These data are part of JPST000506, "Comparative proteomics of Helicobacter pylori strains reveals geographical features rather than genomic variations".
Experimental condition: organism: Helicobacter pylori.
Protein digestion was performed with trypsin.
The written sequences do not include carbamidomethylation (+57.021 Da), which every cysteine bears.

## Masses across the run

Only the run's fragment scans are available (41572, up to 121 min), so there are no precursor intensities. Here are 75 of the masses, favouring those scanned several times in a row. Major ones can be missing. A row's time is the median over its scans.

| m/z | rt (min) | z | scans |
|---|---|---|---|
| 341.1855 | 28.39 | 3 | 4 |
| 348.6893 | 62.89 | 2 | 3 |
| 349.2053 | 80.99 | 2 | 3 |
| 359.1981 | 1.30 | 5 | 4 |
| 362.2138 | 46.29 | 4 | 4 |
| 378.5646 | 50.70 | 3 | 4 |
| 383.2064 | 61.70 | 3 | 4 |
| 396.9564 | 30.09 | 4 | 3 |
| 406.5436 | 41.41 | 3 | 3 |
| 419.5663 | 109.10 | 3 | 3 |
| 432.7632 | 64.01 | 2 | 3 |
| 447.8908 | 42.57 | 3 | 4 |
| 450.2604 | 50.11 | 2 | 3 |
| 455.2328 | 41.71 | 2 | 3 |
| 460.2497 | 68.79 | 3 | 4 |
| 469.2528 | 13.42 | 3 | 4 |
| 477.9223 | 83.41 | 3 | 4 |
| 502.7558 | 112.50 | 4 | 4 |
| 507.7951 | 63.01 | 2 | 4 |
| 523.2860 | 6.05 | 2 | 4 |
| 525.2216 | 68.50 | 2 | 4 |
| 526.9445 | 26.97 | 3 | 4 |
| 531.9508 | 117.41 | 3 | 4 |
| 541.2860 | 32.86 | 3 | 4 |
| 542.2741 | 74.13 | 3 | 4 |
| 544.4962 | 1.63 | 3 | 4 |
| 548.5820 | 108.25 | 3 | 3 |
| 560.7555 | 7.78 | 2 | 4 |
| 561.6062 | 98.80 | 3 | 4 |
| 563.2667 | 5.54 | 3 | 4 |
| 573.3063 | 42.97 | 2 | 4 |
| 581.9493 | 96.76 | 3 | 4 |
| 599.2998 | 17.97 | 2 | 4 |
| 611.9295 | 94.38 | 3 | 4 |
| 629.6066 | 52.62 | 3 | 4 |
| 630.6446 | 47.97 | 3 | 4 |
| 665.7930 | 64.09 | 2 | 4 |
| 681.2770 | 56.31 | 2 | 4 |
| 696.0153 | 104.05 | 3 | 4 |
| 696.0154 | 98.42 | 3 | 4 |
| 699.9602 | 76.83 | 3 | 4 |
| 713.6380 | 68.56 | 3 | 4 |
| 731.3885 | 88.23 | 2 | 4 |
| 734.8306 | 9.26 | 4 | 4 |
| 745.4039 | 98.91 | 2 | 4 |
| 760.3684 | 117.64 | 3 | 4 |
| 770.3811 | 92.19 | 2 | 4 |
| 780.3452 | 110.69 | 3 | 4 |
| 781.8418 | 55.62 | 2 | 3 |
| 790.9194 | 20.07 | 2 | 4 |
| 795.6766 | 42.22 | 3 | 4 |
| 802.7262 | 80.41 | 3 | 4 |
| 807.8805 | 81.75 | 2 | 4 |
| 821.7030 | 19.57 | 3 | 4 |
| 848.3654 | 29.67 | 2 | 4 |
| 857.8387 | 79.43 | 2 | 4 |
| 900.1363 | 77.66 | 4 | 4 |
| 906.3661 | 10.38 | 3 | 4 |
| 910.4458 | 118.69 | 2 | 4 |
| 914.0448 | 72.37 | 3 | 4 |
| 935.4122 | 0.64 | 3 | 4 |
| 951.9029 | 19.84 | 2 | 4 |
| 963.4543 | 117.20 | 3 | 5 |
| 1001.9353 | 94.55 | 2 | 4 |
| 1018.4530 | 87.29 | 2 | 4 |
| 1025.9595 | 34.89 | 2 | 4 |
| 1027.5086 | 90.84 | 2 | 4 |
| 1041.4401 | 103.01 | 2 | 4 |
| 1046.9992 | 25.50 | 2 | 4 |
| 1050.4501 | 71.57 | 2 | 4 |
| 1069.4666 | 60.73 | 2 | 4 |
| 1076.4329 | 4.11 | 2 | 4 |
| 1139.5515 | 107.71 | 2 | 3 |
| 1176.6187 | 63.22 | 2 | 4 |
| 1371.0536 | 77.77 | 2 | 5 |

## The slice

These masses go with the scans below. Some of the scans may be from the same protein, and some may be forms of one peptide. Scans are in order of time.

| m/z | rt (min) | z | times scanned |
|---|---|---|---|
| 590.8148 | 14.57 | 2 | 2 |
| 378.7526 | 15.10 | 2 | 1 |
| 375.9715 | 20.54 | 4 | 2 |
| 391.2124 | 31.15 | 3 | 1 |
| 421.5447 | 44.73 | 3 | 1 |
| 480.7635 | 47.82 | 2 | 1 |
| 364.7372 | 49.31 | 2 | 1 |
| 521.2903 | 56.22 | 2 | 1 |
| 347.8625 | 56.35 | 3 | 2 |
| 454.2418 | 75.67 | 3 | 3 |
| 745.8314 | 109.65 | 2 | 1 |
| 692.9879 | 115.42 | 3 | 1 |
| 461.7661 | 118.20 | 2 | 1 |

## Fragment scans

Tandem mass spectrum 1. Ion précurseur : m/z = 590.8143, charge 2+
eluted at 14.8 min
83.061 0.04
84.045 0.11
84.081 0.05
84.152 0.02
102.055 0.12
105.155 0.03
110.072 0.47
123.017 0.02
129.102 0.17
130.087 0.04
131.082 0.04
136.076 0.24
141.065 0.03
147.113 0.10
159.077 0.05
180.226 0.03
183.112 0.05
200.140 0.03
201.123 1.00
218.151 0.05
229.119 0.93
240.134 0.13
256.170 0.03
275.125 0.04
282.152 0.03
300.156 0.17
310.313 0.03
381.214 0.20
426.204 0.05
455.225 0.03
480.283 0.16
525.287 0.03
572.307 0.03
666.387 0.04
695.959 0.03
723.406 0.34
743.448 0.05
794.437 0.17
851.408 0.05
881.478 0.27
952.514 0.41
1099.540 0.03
Assignment: VEASAGSVVYAK
How sure: secure
Peak identities:
- 201.123: a2
- 229.119: b2
- 952.514: y10
- 723.406: y7
- 881.478: y9
- 136.076: Y immonium
- 381.214: y3
- 794.437: y8
- 129.102: y1-H2O
- 300.156: b3
- 480.283: y4
- 102.055: E immonium
- 84.045: E-H2O immonium
- 147.113: y1
- 84.081: K-NH3 immonium
- 218.151: y2
- 159.077: internal AS
- 130.087: y1-NH3
- 666.387: y6
- 131.082: internal AS-CO
- 141.065: internal AS-H2O
- 200.140: y2-H2O

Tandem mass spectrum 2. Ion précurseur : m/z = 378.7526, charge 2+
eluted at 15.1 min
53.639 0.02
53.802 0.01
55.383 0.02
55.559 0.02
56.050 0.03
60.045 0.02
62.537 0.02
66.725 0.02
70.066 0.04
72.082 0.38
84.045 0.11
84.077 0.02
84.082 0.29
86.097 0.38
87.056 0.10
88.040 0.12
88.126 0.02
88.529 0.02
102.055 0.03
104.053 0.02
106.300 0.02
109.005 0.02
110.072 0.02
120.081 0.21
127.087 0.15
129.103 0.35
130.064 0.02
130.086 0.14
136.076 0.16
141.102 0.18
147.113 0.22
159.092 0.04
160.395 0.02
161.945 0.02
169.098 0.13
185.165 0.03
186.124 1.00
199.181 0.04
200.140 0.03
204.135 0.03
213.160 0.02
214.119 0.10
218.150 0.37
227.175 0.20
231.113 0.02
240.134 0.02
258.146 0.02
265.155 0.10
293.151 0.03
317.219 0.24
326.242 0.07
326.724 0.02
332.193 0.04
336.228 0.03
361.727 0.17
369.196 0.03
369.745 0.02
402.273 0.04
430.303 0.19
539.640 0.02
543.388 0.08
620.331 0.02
Assignment: NVILVAK
How sure: secure
Peak identities:
- 186.124: a2
- 86.097: L/I immonium
- 72.082: V immonium
- 218.150: y2
- 129.103: y1-H2O
- 84.082: K-NH3 immonium
- 317.219: y3
- 147.113: y1
- 227.175: internal IL
- 430.303: y4
- 130.086: y1-NH3
- 87.056: a1
- 214.119: b2
- 543.388: y5
- 326.242: internal VIL
- 199.181: internal IL-CO
- 185.165: internal VI-CO
- 200.140: y2-H2O
- 369.745: parent-H2O²⁺
- 213.160: internal VI

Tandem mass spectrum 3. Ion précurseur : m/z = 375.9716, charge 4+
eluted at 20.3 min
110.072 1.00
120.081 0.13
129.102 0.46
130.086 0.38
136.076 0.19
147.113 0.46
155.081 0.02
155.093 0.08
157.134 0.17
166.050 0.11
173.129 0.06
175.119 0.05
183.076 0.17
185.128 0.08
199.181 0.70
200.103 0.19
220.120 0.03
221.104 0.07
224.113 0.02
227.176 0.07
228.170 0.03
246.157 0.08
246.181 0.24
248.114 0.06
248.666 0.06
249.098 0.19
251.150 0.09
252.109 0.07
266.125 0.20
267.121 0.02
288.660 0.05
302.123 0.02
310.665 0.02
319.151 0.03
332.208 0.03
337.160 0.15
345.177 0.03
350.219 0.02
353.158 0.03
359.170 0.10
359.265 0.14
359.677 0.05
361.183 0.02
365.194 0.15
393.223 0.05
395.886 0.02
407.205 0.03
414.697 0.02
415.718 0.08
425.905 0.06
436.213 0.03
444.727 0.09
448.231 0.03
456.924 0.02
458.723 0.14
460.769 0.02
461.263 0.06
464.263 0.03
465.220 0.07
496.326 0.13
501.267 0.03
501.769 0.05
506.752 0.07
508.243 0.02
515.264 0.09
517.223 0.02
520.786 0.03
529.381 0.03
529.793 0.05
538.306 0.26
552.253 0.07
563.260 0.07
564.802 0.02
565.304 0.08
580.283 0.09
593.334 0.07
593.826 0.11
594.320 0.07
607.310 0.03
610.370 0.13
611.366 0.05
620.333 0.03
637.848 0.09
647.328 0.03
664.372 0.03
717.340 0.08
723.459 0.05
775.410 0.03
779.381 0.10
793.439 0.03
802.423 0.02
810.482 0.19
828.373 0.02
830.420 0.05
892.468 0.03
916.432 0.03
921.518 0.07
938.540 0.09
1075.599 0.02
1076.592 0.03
Assignment: IIAQHQSLNHLVK
How sure: secure
Peak identities:
- 110.072: H immonium
- 199.181: a2
- 129.102: y1-H2O
- 147.113: y1
- 130.086: y1-NH3
- 538.306: y9²⁺
- 246.181: y2
- 266.125: internal QH
- 810.482: y7
- 200.103: internal AQ
- 157.134: internal IA-CO
- 337.160: internal AQH
- 365.194: internal LNH
- 359.265: y3
- 610.370: y5
- 496.326: y4
- 593.826: y10-NH3²⁺
- 938.540: y8
- 251.150: internal HL
- 637.848: y11²⁺
- 185.128: internal IA
- 921.518: y8-NH3
- 227.176: b2
- 252.109: internal NH
- 593.334: y5-NH3
- 465.220: internal AQHQ
- 248.666: y4²⁺
- 461.263: y8-NH3²⁺
- 723.459: y6
- 529.793: y9-NH3²⁺
- 464.263: internal NHLV
- 228.170: y2-H2O
- 353.158: internal HQS
- 350.219: internal HLV
- 224.113: internal NH-CO
- 1075.599: y9
- 460.769: y8-H2O²⁺

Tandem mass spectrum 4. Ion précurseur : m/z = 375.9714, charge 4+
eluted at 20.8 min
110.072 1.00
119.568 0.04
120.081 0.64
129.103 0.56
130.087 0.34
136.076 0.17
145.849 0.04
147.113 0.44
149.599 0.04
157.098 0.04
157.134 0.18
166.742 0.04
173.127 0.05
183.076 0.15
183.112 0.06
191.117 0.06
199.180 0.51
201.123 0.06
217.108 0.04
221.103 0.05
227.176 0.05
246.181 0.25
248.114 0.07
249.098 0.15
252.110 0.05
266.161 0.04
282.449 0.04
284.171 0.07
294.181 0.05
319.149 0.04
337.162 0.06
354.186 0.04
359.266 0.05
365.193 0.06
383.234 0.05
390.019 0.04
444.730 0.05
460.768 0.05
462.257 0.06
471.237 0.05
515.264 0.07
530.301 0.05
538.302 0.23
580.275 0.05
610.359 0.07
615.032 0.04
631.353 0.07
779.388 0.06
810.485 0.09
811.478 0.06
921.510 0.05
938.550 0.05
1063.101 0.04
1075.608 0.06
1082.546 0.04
Same precursor as scan 3. Recurring here: that scan's b2, y1, y2, y3, y7, y8, y9 and y9²⁺.
Assignment: IIAQHQSLNHLVK
How sure: secure
Peak identities:
- 110.072: H immonium
- 129.103: y1-H2O
- 199.180: a2
- 147.113: y1
- 130.087: y1-NH3
- 246.181: y2
- 538.302: y9²⁺
- 810.485: y7
- 1075.608: y9
- 337.162: internal AQH
- 183.112: internal SL-H2O
- 365.193: internal LNH
- 201.123: internal SL
- 359.266: y3
- 921.510: y8-NH3
- 252.110: internal NH
- 227.176: b2
- 173.127: internal SL-CO
- 460.768: y8-H2O²⁺
- 938.550: y8

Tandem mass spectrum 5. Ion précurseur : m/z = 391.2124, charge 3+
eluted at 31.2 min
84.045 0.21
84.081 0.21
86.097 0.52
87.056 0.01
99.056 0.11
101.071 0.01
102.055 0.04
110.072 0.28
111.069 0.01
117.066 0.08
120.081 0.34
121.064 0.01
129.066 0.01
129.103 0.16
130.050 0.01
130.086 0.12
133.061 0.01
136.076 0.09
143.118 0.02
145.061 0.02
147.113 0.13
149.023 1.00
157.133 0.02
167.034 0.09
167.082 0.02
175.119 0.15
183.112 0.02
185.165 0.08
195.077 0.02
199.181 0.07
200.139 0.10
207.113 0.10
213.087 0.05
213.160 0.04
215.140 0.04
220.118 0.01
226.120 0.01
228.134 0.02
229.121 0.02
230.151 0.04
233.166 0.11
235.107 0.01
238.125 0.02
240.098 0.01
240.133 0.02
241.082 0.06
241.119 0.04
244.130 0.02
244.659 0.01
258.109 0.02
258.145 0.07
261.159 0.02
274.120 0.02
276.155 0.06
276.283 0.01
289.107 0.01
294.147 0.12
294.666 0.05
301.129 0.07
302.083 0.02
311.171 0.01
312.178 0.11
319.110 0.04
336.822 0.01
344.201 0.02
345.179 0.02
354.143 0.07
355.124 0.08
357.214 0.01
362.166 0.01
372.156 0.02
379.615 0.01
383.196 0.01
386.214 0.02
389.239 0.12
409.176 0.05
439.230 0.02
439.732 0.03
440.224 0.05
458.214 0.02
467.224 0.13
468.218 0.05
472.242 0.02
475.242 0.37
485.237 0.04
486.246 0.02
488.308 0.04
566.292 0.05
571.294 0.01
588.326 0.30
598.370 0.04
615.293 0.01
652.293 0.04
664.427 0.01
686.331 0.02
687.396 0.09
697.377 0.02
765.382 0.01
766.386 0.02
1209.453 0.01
Assignment: QENIVIYHR
How sure: secure
Peak identities:
- 86.097: L/I immonium
- 475.242: y3
- 588.326: y4
- 110.072: H immonium
- 84.045: E-H2O immonium
- 175.119: y1
- 467.224: b4-H2O
- 312.178: y2
- 136.076: Y immonium
- 687.396: y5
- 355.124: b3-NH3
- 354.143: b3-H2O
- 241.082: b2-NH3
- 294.666: y4²⁺
- 566.292: b5-H2O
- 102.055: E immonium
- 485.237: b4
- 258.109: b2
- 372.156: b3
- 458.214: y3-NH3
- 238.125: y3²⁺
- 344.201: y5²⁺
- 240.098: b2-H2O
- 87.056: N immonium
- 571.294: y4-NH3
- 101.071: a1

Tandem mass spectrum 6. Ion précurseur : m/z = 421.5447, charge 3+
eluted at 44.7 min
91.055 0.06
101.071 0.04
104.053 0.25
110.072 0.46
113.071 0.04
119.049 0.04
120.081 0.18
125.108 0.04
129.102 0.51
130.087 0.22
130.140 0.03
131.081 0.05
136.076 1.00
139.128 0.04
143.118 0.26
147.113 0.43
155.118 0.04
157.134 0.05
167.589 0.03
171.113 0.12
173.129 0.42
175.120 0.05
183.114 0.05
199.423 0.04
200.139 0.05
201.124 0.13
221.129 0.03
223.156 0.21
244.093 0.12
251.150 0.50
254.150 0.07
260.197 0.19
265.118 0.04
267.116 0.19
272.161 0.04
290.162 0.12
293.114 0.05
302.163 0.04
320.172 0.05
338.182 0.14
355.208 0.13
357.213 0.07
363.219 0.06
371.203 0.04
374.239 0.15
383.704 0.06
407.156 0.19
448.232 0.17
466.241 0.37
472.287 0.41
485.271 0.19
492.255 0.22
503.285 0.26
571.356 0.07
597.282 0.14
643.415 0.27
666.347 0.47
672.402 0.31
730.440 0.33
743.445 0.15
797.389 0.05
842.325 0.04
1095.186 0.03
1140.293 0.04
Assignment: HLSQMYENLK
How sure: secure
Peak identities:
- 136.076: Y immonium
- 129.102: y1-H2O
- 251.150: b2
- 666.347: y5
- 110.072: H immonium
- 147.113: y1
- 173.129: internal LS-CO
- 466.241: b4
- 503.285: y4
- 104.053: M immonium
- 130.087: y1-NH3
- 223.156: a2
- 260.197: y2
- 485.271: y4-H2O
- 407.156: internal YEN
- 448.232: b4-H2O
- 374.239: y3
- 597.282: b5
- 338.182: b3
- 201.124: internal LS
- 244.093: internal EN
- 357.213: y3-NH3
- 183.114: internal LS-H2O
- 320.172: b3-H2O
- 797.389: y6
- 293.114: internal YE
- 101.071: Q immonium
- 265.118: internal YE-CO

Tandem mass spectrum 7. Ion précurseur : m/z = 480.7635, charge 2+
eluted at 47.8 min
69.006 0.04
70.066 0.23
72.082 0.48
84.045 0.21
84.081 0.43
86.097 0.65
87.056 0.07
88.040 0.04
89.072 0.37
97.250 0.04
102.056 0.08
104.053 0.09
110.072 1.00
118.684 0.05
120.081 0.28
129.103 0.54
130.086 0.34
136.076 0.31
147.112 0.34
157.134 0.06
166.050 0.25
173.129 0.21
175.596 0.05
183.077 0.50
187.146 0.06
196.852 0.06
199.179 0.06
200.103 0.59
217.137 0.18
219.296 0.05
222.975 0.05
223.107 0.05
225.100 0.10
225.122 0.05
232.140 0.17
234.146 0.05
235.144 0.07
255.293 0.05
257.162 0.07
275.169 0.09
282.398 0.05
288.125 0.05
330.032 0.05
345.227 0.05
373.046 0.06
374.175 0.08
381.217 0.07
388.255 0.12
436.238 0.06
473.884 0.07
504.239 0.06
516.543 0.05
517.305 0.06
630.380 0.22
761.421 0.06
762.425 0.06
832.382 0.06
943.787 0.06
Assignment: AQMLELQK
How sure: secure
Peak identities:
- 86.097: L/I immonium
- 200.103: b2
- 129.103: y1-H2O
- 183.077: b2-NH3
- 84.081: K-NH3 immonium
- 147.112: y1
- 130.086: y1-NH3
- 630.380: y5
- 84.045: E-H2O immonium
- 388.255: y3
- 104.053: M immonium
- 275.169: y2
- 374.175: internal MLE
- 102.056: E immonium
- 257.162: y2-H2O
- 381.217: y6²⁺
- 436.238: y7-H2O²⁺
- 761.421: y6

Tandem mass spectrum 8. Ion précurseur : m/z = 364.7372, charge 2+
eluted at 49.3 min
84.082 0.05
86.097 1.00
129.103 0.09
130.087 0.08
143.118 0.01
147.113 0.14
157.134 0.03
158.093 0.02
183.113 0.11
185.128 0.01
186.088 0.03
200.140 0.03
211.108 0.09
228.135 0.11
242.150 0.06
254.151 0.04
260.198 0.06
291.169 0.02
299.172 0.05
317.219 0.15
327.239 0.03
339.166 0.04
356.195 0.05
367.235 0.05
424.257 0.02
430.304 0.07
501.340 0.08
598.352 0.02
Assignment: LNALGLK
How sure: probable
Next best: LNALGIK [outside chance]
I/L variants: identical fragment masses.
Peak identities, taking the likeliest candidate:
- 86.097: L/I immonium
- 317.219: y3
- 147.113: y1
- 228.135: b2
- 211.108: b2-NH3
- 129.103: y1-H2O
- 501.340: y5
- 130.087: y1-NH3
- 430.304: y4
- 242.150: internal ALG
- 260.198: y2
- 356.195: internal NALG
- 84.082: K-NH3 immonium
- 299.172: b3
- 200.140: a2
- 186.088: internal NA
- 157.134: internal AL-CO
- 158.093: internal NA-CO
- 598.352: y6-NH3
- 185.128: internal AL

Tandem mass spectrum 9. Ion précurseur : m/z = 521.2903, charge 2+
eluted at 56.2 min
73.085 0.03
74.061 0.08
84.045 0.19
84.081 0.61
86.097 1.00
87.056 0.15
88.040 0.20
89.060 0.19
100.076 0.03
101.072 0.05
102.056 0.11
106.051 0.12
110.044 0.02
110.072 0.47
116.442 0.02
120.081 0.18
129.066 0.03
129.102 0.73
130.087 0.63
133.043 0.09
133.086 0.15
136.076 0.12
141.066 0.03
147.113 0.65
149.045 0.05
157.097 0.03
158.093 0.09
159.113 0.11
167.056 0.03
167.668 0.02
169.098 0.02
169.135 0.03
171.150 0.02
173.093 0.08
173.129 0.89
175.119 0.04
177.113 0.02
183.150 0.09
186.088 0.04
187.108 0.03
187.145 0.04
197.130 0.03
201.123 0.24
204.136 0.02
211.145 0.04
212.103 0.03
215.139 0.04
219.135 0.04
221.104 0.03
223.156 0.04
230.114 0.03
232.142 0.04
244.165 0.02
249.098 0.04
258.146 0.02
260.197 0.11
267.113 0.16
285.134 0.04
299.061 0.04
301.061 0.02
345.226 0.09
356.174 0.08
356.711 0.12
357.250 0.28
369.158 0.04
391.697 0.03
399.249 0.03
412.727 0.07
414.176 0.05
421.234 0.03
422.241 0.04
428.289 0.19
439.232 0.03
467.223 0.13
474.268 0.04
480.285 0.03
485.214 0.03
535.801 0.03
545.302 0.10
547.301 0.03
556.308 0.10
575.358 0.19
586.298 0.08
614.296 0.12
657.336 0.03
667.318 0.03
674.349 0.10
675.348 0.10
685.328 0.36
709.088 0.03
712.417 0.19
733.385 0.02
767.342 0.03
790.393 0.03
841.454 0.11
Assignment: SLEHFAPIK
How sure: secure
Peak identities:
- 86.097: L/I immonium
- 173.129: a2
- 129.102: y1-H2O
- 147.113: y1
- 130.087: y1-NH3
- 84.081: K-NH3 immonium
- 110.072: H immonium
- 685.328: b6
- 357.250: y3
- 201.123: b2
- 84.045: E-H2O immonium
- 575.358: y5
- 712.417: y6
- 428.289: y4
- 120.081: F immonium
- 467.223: b4
- 356.711: y6²⁺
- 614.296: b5
- 260.197: y2
- 102.056: E immonium
- 841.454: y7
- 183.150: internal PI-CO
- 586.298: a5
- 356.174: internal HFA
- 414.176: internal EHF
- 211.145: internal PI
- 285.134: internal HF
- 657.336: a6
- 439.232: b8-H2O²⁺
- 391.697: b7²⁺
- 485.214: internal EHFA
- 667.318: b6-H2O
- 421.234: y7²⁺
- 169.098: internal AP

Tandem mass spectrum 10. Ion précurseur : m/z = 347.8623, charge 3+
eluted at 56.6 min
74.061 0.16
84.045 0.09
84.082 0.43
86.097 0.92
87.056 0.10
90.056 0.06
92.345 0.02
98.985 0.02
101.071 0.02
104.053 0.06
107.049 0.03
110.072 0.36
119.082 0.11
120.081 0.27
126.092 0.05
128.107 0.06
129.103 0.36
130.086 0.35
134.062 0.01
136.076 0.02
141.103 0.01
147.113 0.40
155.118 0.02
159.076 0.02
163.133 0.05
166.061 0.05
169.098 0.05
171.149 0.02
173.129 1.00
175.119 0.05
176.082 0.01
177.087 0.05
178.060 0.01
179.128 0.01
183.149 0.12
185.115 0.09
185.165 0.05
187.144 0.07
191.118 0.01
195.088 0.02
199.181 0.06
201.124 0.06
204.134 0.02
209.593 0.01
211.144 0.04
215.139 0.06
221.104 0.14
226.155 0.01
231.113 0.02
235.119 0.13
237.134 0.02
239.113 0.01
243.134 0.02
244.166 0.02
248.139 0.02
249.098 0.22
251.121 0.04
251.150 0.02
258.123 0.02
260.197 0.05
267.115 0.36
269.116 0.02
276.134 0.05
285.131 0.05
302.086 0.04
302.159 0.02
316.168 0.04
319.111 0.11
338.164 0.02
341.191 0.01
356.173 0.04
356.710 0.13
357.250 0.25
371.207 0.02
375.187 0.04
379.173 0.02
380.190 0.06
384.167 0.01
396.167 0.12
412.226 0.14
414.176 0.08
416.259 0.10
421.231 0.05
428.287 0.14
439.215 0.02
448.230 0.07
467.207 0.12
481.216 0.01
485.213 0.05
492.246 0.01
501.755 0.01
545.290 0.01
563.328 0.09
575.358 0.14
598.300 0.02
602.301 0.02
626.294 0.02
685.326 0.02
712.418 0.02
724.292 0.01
Same neutral mass as scan 9, at another charge and at about the same time. The peaks in common include scan 9's y1, y2, y3, y4, y5, y6, y6²⁺ and y7²⁺.
Assignment: SLEHFAPIK
How sure: secure
Peak identities:
- 173.129: a2
- 86.097: L/I immonium
- 84.082: K-NH3 immonium
- 147.113: y1
- 129.103: y1-H2O
- 110.072: H immonium
- 130.086: y1-NH3
- 120.081: F immonium
- 357.250: y3
- 74.061: y1²⁺
- 575.358: y5
- 428.287: y4
- 412.226: y7-H2O²⁺
- 356.710: y6²⁺
- 183.149: internal PI-CO
- 396.167: internal EHF-H2O
- 84.045: E-H2O immonium
- 414.176: internal EHF
- 448.230: b8²⁺
- 215.139: internal LE-CO
- 201.124: b2
- 380.190: internal LEH
- 260.197: y2
- 421.231: y7²⁺
- 485.213: internal EHFA
- 169.098: internal AP
- 356.173: internal HFA
- 211.144: internal PI
- 316.168: internal FAP
- 712.418: y6
- 685.326: b6
- 243.134: internal LE
- 179.128: y3²⁺
- 141.103: internal AP-CO

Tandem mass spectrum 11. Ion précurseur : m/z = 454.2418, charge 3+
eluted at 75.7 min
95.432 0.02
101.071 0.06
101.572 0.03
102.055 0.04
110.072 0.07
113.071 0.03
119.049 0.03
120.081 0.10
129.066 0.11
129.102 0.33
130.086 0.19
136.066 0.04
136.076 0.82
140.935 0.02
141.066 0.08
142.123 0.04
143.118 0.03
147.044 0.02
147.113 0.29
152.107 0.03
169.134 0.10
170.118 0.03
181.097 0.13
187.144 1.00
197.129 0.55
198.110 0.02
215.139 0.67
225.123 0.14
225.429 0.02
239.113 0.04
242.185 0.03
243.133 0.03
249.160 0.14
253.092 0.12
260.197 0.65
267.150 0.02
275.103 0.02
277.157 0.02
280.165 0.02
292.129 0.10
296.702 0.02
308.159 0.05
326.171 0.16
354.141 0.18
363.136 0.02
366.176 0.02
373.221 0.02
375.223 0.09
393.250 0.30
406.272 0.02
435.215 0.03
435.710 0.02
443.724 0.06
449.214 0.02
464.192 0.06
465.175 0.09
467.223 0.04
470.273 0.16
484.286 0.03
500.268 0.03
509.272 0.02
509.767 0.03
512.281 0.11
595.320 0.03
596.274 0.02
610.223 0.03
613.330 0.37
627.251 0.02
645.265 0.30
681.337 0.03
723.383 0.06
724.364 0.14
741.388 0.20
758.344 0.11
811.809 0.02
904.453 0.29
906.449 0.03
Assignment: ELTLYQTHDIK
How sure: secure
Peak identities:
- 136.076: Y immonium
- 215.139: a2
- 260.197: y2
- 613.330: y5
- 129.102: y1-H2O
- 904.453: y7
- 147.113: y1
- 741.388: y6
- 130.086: y1-NH3
- 354.141: internal THD
- 326.171: b3-H2O
- 225.123: b2-H2O
- 249.160: internal LY-CO
- 724.364: y6-NH3
- 253.092: internal HD
- 512.281: y4
- 292.129: internal YQ
- 375.223: y3
- 110.072: H immonium
- 723.383: y6-H2O
- 443.724: y7-H2O²⁺
- 101.071: Q immonium
- 239.113: internal TH
- 102.055: a1
- 467.223: internal THDI
- 243.133: b2
- 242.185: y2-H2O
- 595.320: y5-H2O
- 500.268: y8-H2O²⁺
- 509.272: y8²⁺
- 366.176: internal HDI
- 277.157: internal LY

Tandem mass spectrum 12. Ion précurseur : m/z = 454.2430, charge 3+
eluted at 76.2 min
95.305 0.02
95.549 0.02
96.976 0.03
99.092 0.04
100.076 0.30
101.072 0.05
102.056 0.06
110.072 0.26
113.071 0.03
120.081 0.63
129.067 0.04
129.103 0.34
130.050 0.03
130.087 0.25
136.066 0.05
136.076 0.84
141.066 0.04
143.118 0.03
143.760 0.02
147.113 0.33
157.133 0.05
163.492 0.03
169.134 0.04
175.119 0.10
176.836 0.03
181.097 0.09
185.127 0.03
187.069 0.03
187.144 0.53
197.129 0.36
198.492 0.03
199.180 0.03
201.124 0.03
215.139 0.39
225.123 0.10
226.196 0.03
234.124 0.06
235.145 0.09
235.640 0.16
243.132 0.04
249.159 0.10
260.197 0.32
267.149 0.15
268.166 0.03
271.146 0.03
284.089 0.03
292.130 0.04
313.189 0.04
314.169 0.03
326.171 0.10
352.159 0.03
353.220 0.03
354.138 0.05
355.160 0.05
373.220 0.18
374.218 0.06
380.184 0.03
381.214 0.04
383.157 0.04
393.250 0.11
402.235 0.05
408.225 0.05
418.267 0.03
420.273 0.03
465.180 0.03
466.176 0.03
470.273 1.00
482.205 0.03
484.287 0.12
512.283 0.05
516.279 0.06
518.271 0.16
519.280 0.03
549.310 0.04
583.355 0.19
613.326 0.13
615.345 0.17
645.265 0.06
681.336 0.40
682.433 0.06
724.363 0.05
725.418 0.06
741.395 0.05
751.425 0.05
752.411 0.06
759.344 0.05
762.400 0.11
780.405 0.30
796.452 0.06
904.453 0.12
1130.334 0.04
The same precursor as scan 11. The peaks in common include that scan's b2, y1, y2, y4, y5, y6 and y7.
Assignment: ELTLYQTHDIK
How sure: secure
Peak identities:
- 136.076: Y immonium
- 215.139: a2
- 129.103: y1-H2O
- 147.113: y1
- 260.197: y2
- 110.072: H immonium
- 130.087: y1-NH3
- 613.326: y5
- 904.453: y7
- 225.123: b2-H2O
- 326.171: b3-H2O
- 102.056: a1
- 101.072: Q immonium
- 741.395: y6
- 512.283: y4
- 724.363: y6-NH3
- 243.132: b2

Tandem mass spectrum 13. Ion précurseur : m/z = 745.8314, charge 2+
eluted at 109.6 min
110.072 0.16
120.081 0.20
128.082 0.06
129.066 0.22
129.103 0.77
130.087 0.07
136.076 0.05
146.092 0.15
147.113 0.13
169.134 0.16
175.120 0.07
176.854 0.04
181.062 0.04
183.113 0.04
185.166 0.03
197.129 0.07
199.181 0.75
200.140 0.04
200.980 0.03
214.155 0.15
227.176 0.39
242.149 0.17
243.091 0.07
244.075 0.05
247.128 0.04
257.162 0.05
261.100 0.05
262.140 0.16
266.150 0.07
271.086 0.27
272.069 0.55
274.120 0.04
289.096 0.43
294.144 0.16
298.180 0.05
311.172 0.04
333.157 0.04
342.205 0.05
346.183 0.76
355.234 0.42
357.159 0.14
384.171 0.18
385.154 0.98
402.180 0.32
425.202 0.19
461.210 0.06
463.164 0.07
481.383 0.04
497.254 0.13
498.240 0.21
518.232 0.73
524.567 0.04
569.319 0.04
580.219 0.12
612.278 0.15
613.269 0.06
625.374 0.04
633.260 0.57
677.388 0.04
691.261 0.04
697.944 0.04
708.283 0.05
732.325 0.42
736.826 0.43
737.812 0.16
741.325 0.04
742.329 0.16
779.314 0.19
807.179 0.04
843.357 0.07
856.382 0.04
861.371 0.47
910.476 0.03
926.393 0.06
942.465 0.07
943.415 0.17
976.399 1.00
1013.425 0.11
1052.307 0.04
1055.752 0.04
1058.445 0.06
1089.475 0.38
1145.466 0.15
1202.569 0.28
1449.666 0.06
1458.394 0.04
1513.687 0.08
Assignment: QCLIDEVDGN[Deamidated]GNR
How sure: secure
Peak identities:
- 976.399: y9
- 385.154: b3-NH3
- 346.183: y3
- 199.181: internal LI-CO
- 518.232: y5
- 633.260: y6
- 272.069: b2-NH3
- 861.371: y8
- 736.826: parent-H2O²⁺
- 289.096: b2
- 732.325: y7
- 227.176: internal LI
- 1089.475: y10
- 402.180: b3
- 1202.569: y11
- 271.086: b2-H2O
- 498.240: b4-NH3
- 384.171: b3-H2O
- 1145.466: b10
- 612.278: b5-H2O
- 497.254: b4-H2O
- 1013.425: b9-NH3
- 175.120: y1
- 843.357: y8-H2O
- 613.269: b5-NH3
- 461.210: y4
- 342.205: internal LID
- 261.100: a2
- 274.120: internal CL
- 741.325: b6-H2O

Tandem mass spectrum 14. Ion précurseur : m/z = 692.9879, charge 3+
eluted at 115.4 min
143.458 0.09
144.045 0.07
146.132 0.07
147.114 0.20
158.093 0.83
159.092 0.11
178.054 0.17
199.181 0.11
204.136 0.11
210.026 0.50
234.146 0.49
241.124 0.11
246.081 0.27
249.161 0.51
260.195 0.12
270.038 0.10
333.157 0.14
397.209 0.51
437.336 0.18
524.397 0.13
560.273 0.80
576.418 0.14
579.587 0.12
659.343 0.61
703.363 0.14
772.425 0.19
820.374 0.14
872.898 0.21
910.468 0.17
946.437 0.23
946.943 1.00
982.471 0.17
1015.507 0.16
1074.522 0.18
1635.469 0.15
Assignment: NAFEEREEDNALVYYSK
How sure: secure
Peak identities:
- 158.093: a2
- 560.273: y4
- 659.343: y5
- 397.209: y3
- 234.146: y2
- 946.437: y15²⁺
- 872.898: y14²⁺
- 147.114: y1
- 772.425: y6
- 333.157: b3

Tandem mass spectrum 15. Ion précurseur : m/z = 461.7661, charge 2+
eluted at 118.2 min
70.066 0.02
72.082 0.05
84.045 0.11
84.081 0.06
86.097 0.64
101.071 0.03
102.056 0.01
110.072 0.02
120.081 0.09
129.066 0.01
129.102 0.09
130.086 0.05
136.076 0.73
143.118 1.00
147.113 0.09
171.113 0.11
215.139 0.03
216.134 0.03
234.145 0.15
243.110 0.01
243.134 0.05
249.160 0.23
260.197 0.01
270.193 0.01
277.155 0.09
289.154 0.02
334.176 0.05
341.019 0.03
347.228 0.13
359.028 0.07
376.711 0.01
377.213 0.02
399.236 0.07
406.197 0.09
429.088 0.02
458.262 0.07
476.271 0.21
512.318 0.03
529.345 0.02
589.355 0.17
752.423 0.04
Assignment: GLYIELSK
How sure: secure
Peak identities:
- 143.118: a2
- 136.076: Y immonium
- 86.097: L/I immonium
- 249.160: internal LY-CO
- 476.271: y4
- 589.355: y5
- 234.145: y2
- 347.228: y3
- 84.045: E-H2O immonium
- 171.113: b2
- 129.102: y1-H2O
- 147.113: y1
- 277.155: internal LY
- 406.197: internal YIE
- 458.262: y4-H2O
- 84.081: K-NH3 immonium
- 130.086: y1-NH3
- 334.176: b3
- 243.134: internal IE
- 752.423: y6
- 216.134: y2-H2O
- 215.139: internal IE-CO
- 376.711: y6²⁺
- 102.056: E immonium

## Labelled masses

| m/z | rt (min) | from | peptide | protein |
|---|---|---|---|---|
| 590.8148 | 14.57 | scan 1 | VEASAGSVVYAK | DUF342 domain-containing protein (A0A7K1P1X4) |
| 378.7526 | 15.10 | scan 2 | NVILVAK | DUF342 domain-containing protein (A0A7K1P1X4) |
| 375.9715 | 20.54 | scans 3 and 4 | IIAQHQSLNHLVK | DUF342 domain-containing protein (A0A7K1P1X4) |
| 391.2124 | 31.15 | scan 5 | QENIVIYHR | DUF342 domain-containing protein (A0A7K1P1X4) |
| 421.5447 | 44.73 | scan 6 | HLSQMYENLK | DUF342 domain-containing protein (A0A7K1P1X4) |
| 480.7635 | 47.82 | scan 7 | AQMLELQK | DUF342 domain-containing protein (A0A7K1P1X4) |
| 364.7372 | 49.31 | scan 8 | LNALGLK | DUF342 domain-containing protein (A0A7K1P1X4) |
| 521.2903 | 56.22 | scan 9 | SLEHFAPIK | DUF342 domain-containing protein (A0A7K1P1X4) |
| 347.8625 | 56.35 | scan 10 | SLEHFAPIK | DUF342 domain-containing protein (A0A7K1P1X4) |
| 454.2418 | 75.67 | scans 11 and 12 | ELTLYQTHDIK | DUF342 domain-containing protein (A0A7K1P1X4) |
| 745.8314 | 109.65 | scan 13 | QCLIDEVDGN[Deamidated]GNR | DUF342 domain-containing protein (A0A7K1P1X4) |
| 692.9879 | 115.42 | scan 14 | NAFEEREEDNALVYYSK | DUF342 domain-containing protein (A0A7K1P1X4) (or a close relative) |
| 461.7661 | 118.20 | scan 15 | GLYIELSK | DUF342 domain-containing protein (A0A7K1P1X4) |

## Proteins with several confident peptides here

- Scans 1, 2, 3, 4, 5, 6, 7, 8, 9, 10, 11, 12, 13, 14 and 15: 12 peptides of DUF342 domain-containing protein (F7218_07645, A0A7K1P1X4). These scans cover residues 2-10, 75-85, 143-152, 237-244, 257-273, 347-353, 403-414, 432-444, 466-472, 476-488, 533-540 and 569-577 of its 614 residues. 1 of the peptides could also come from a close relative.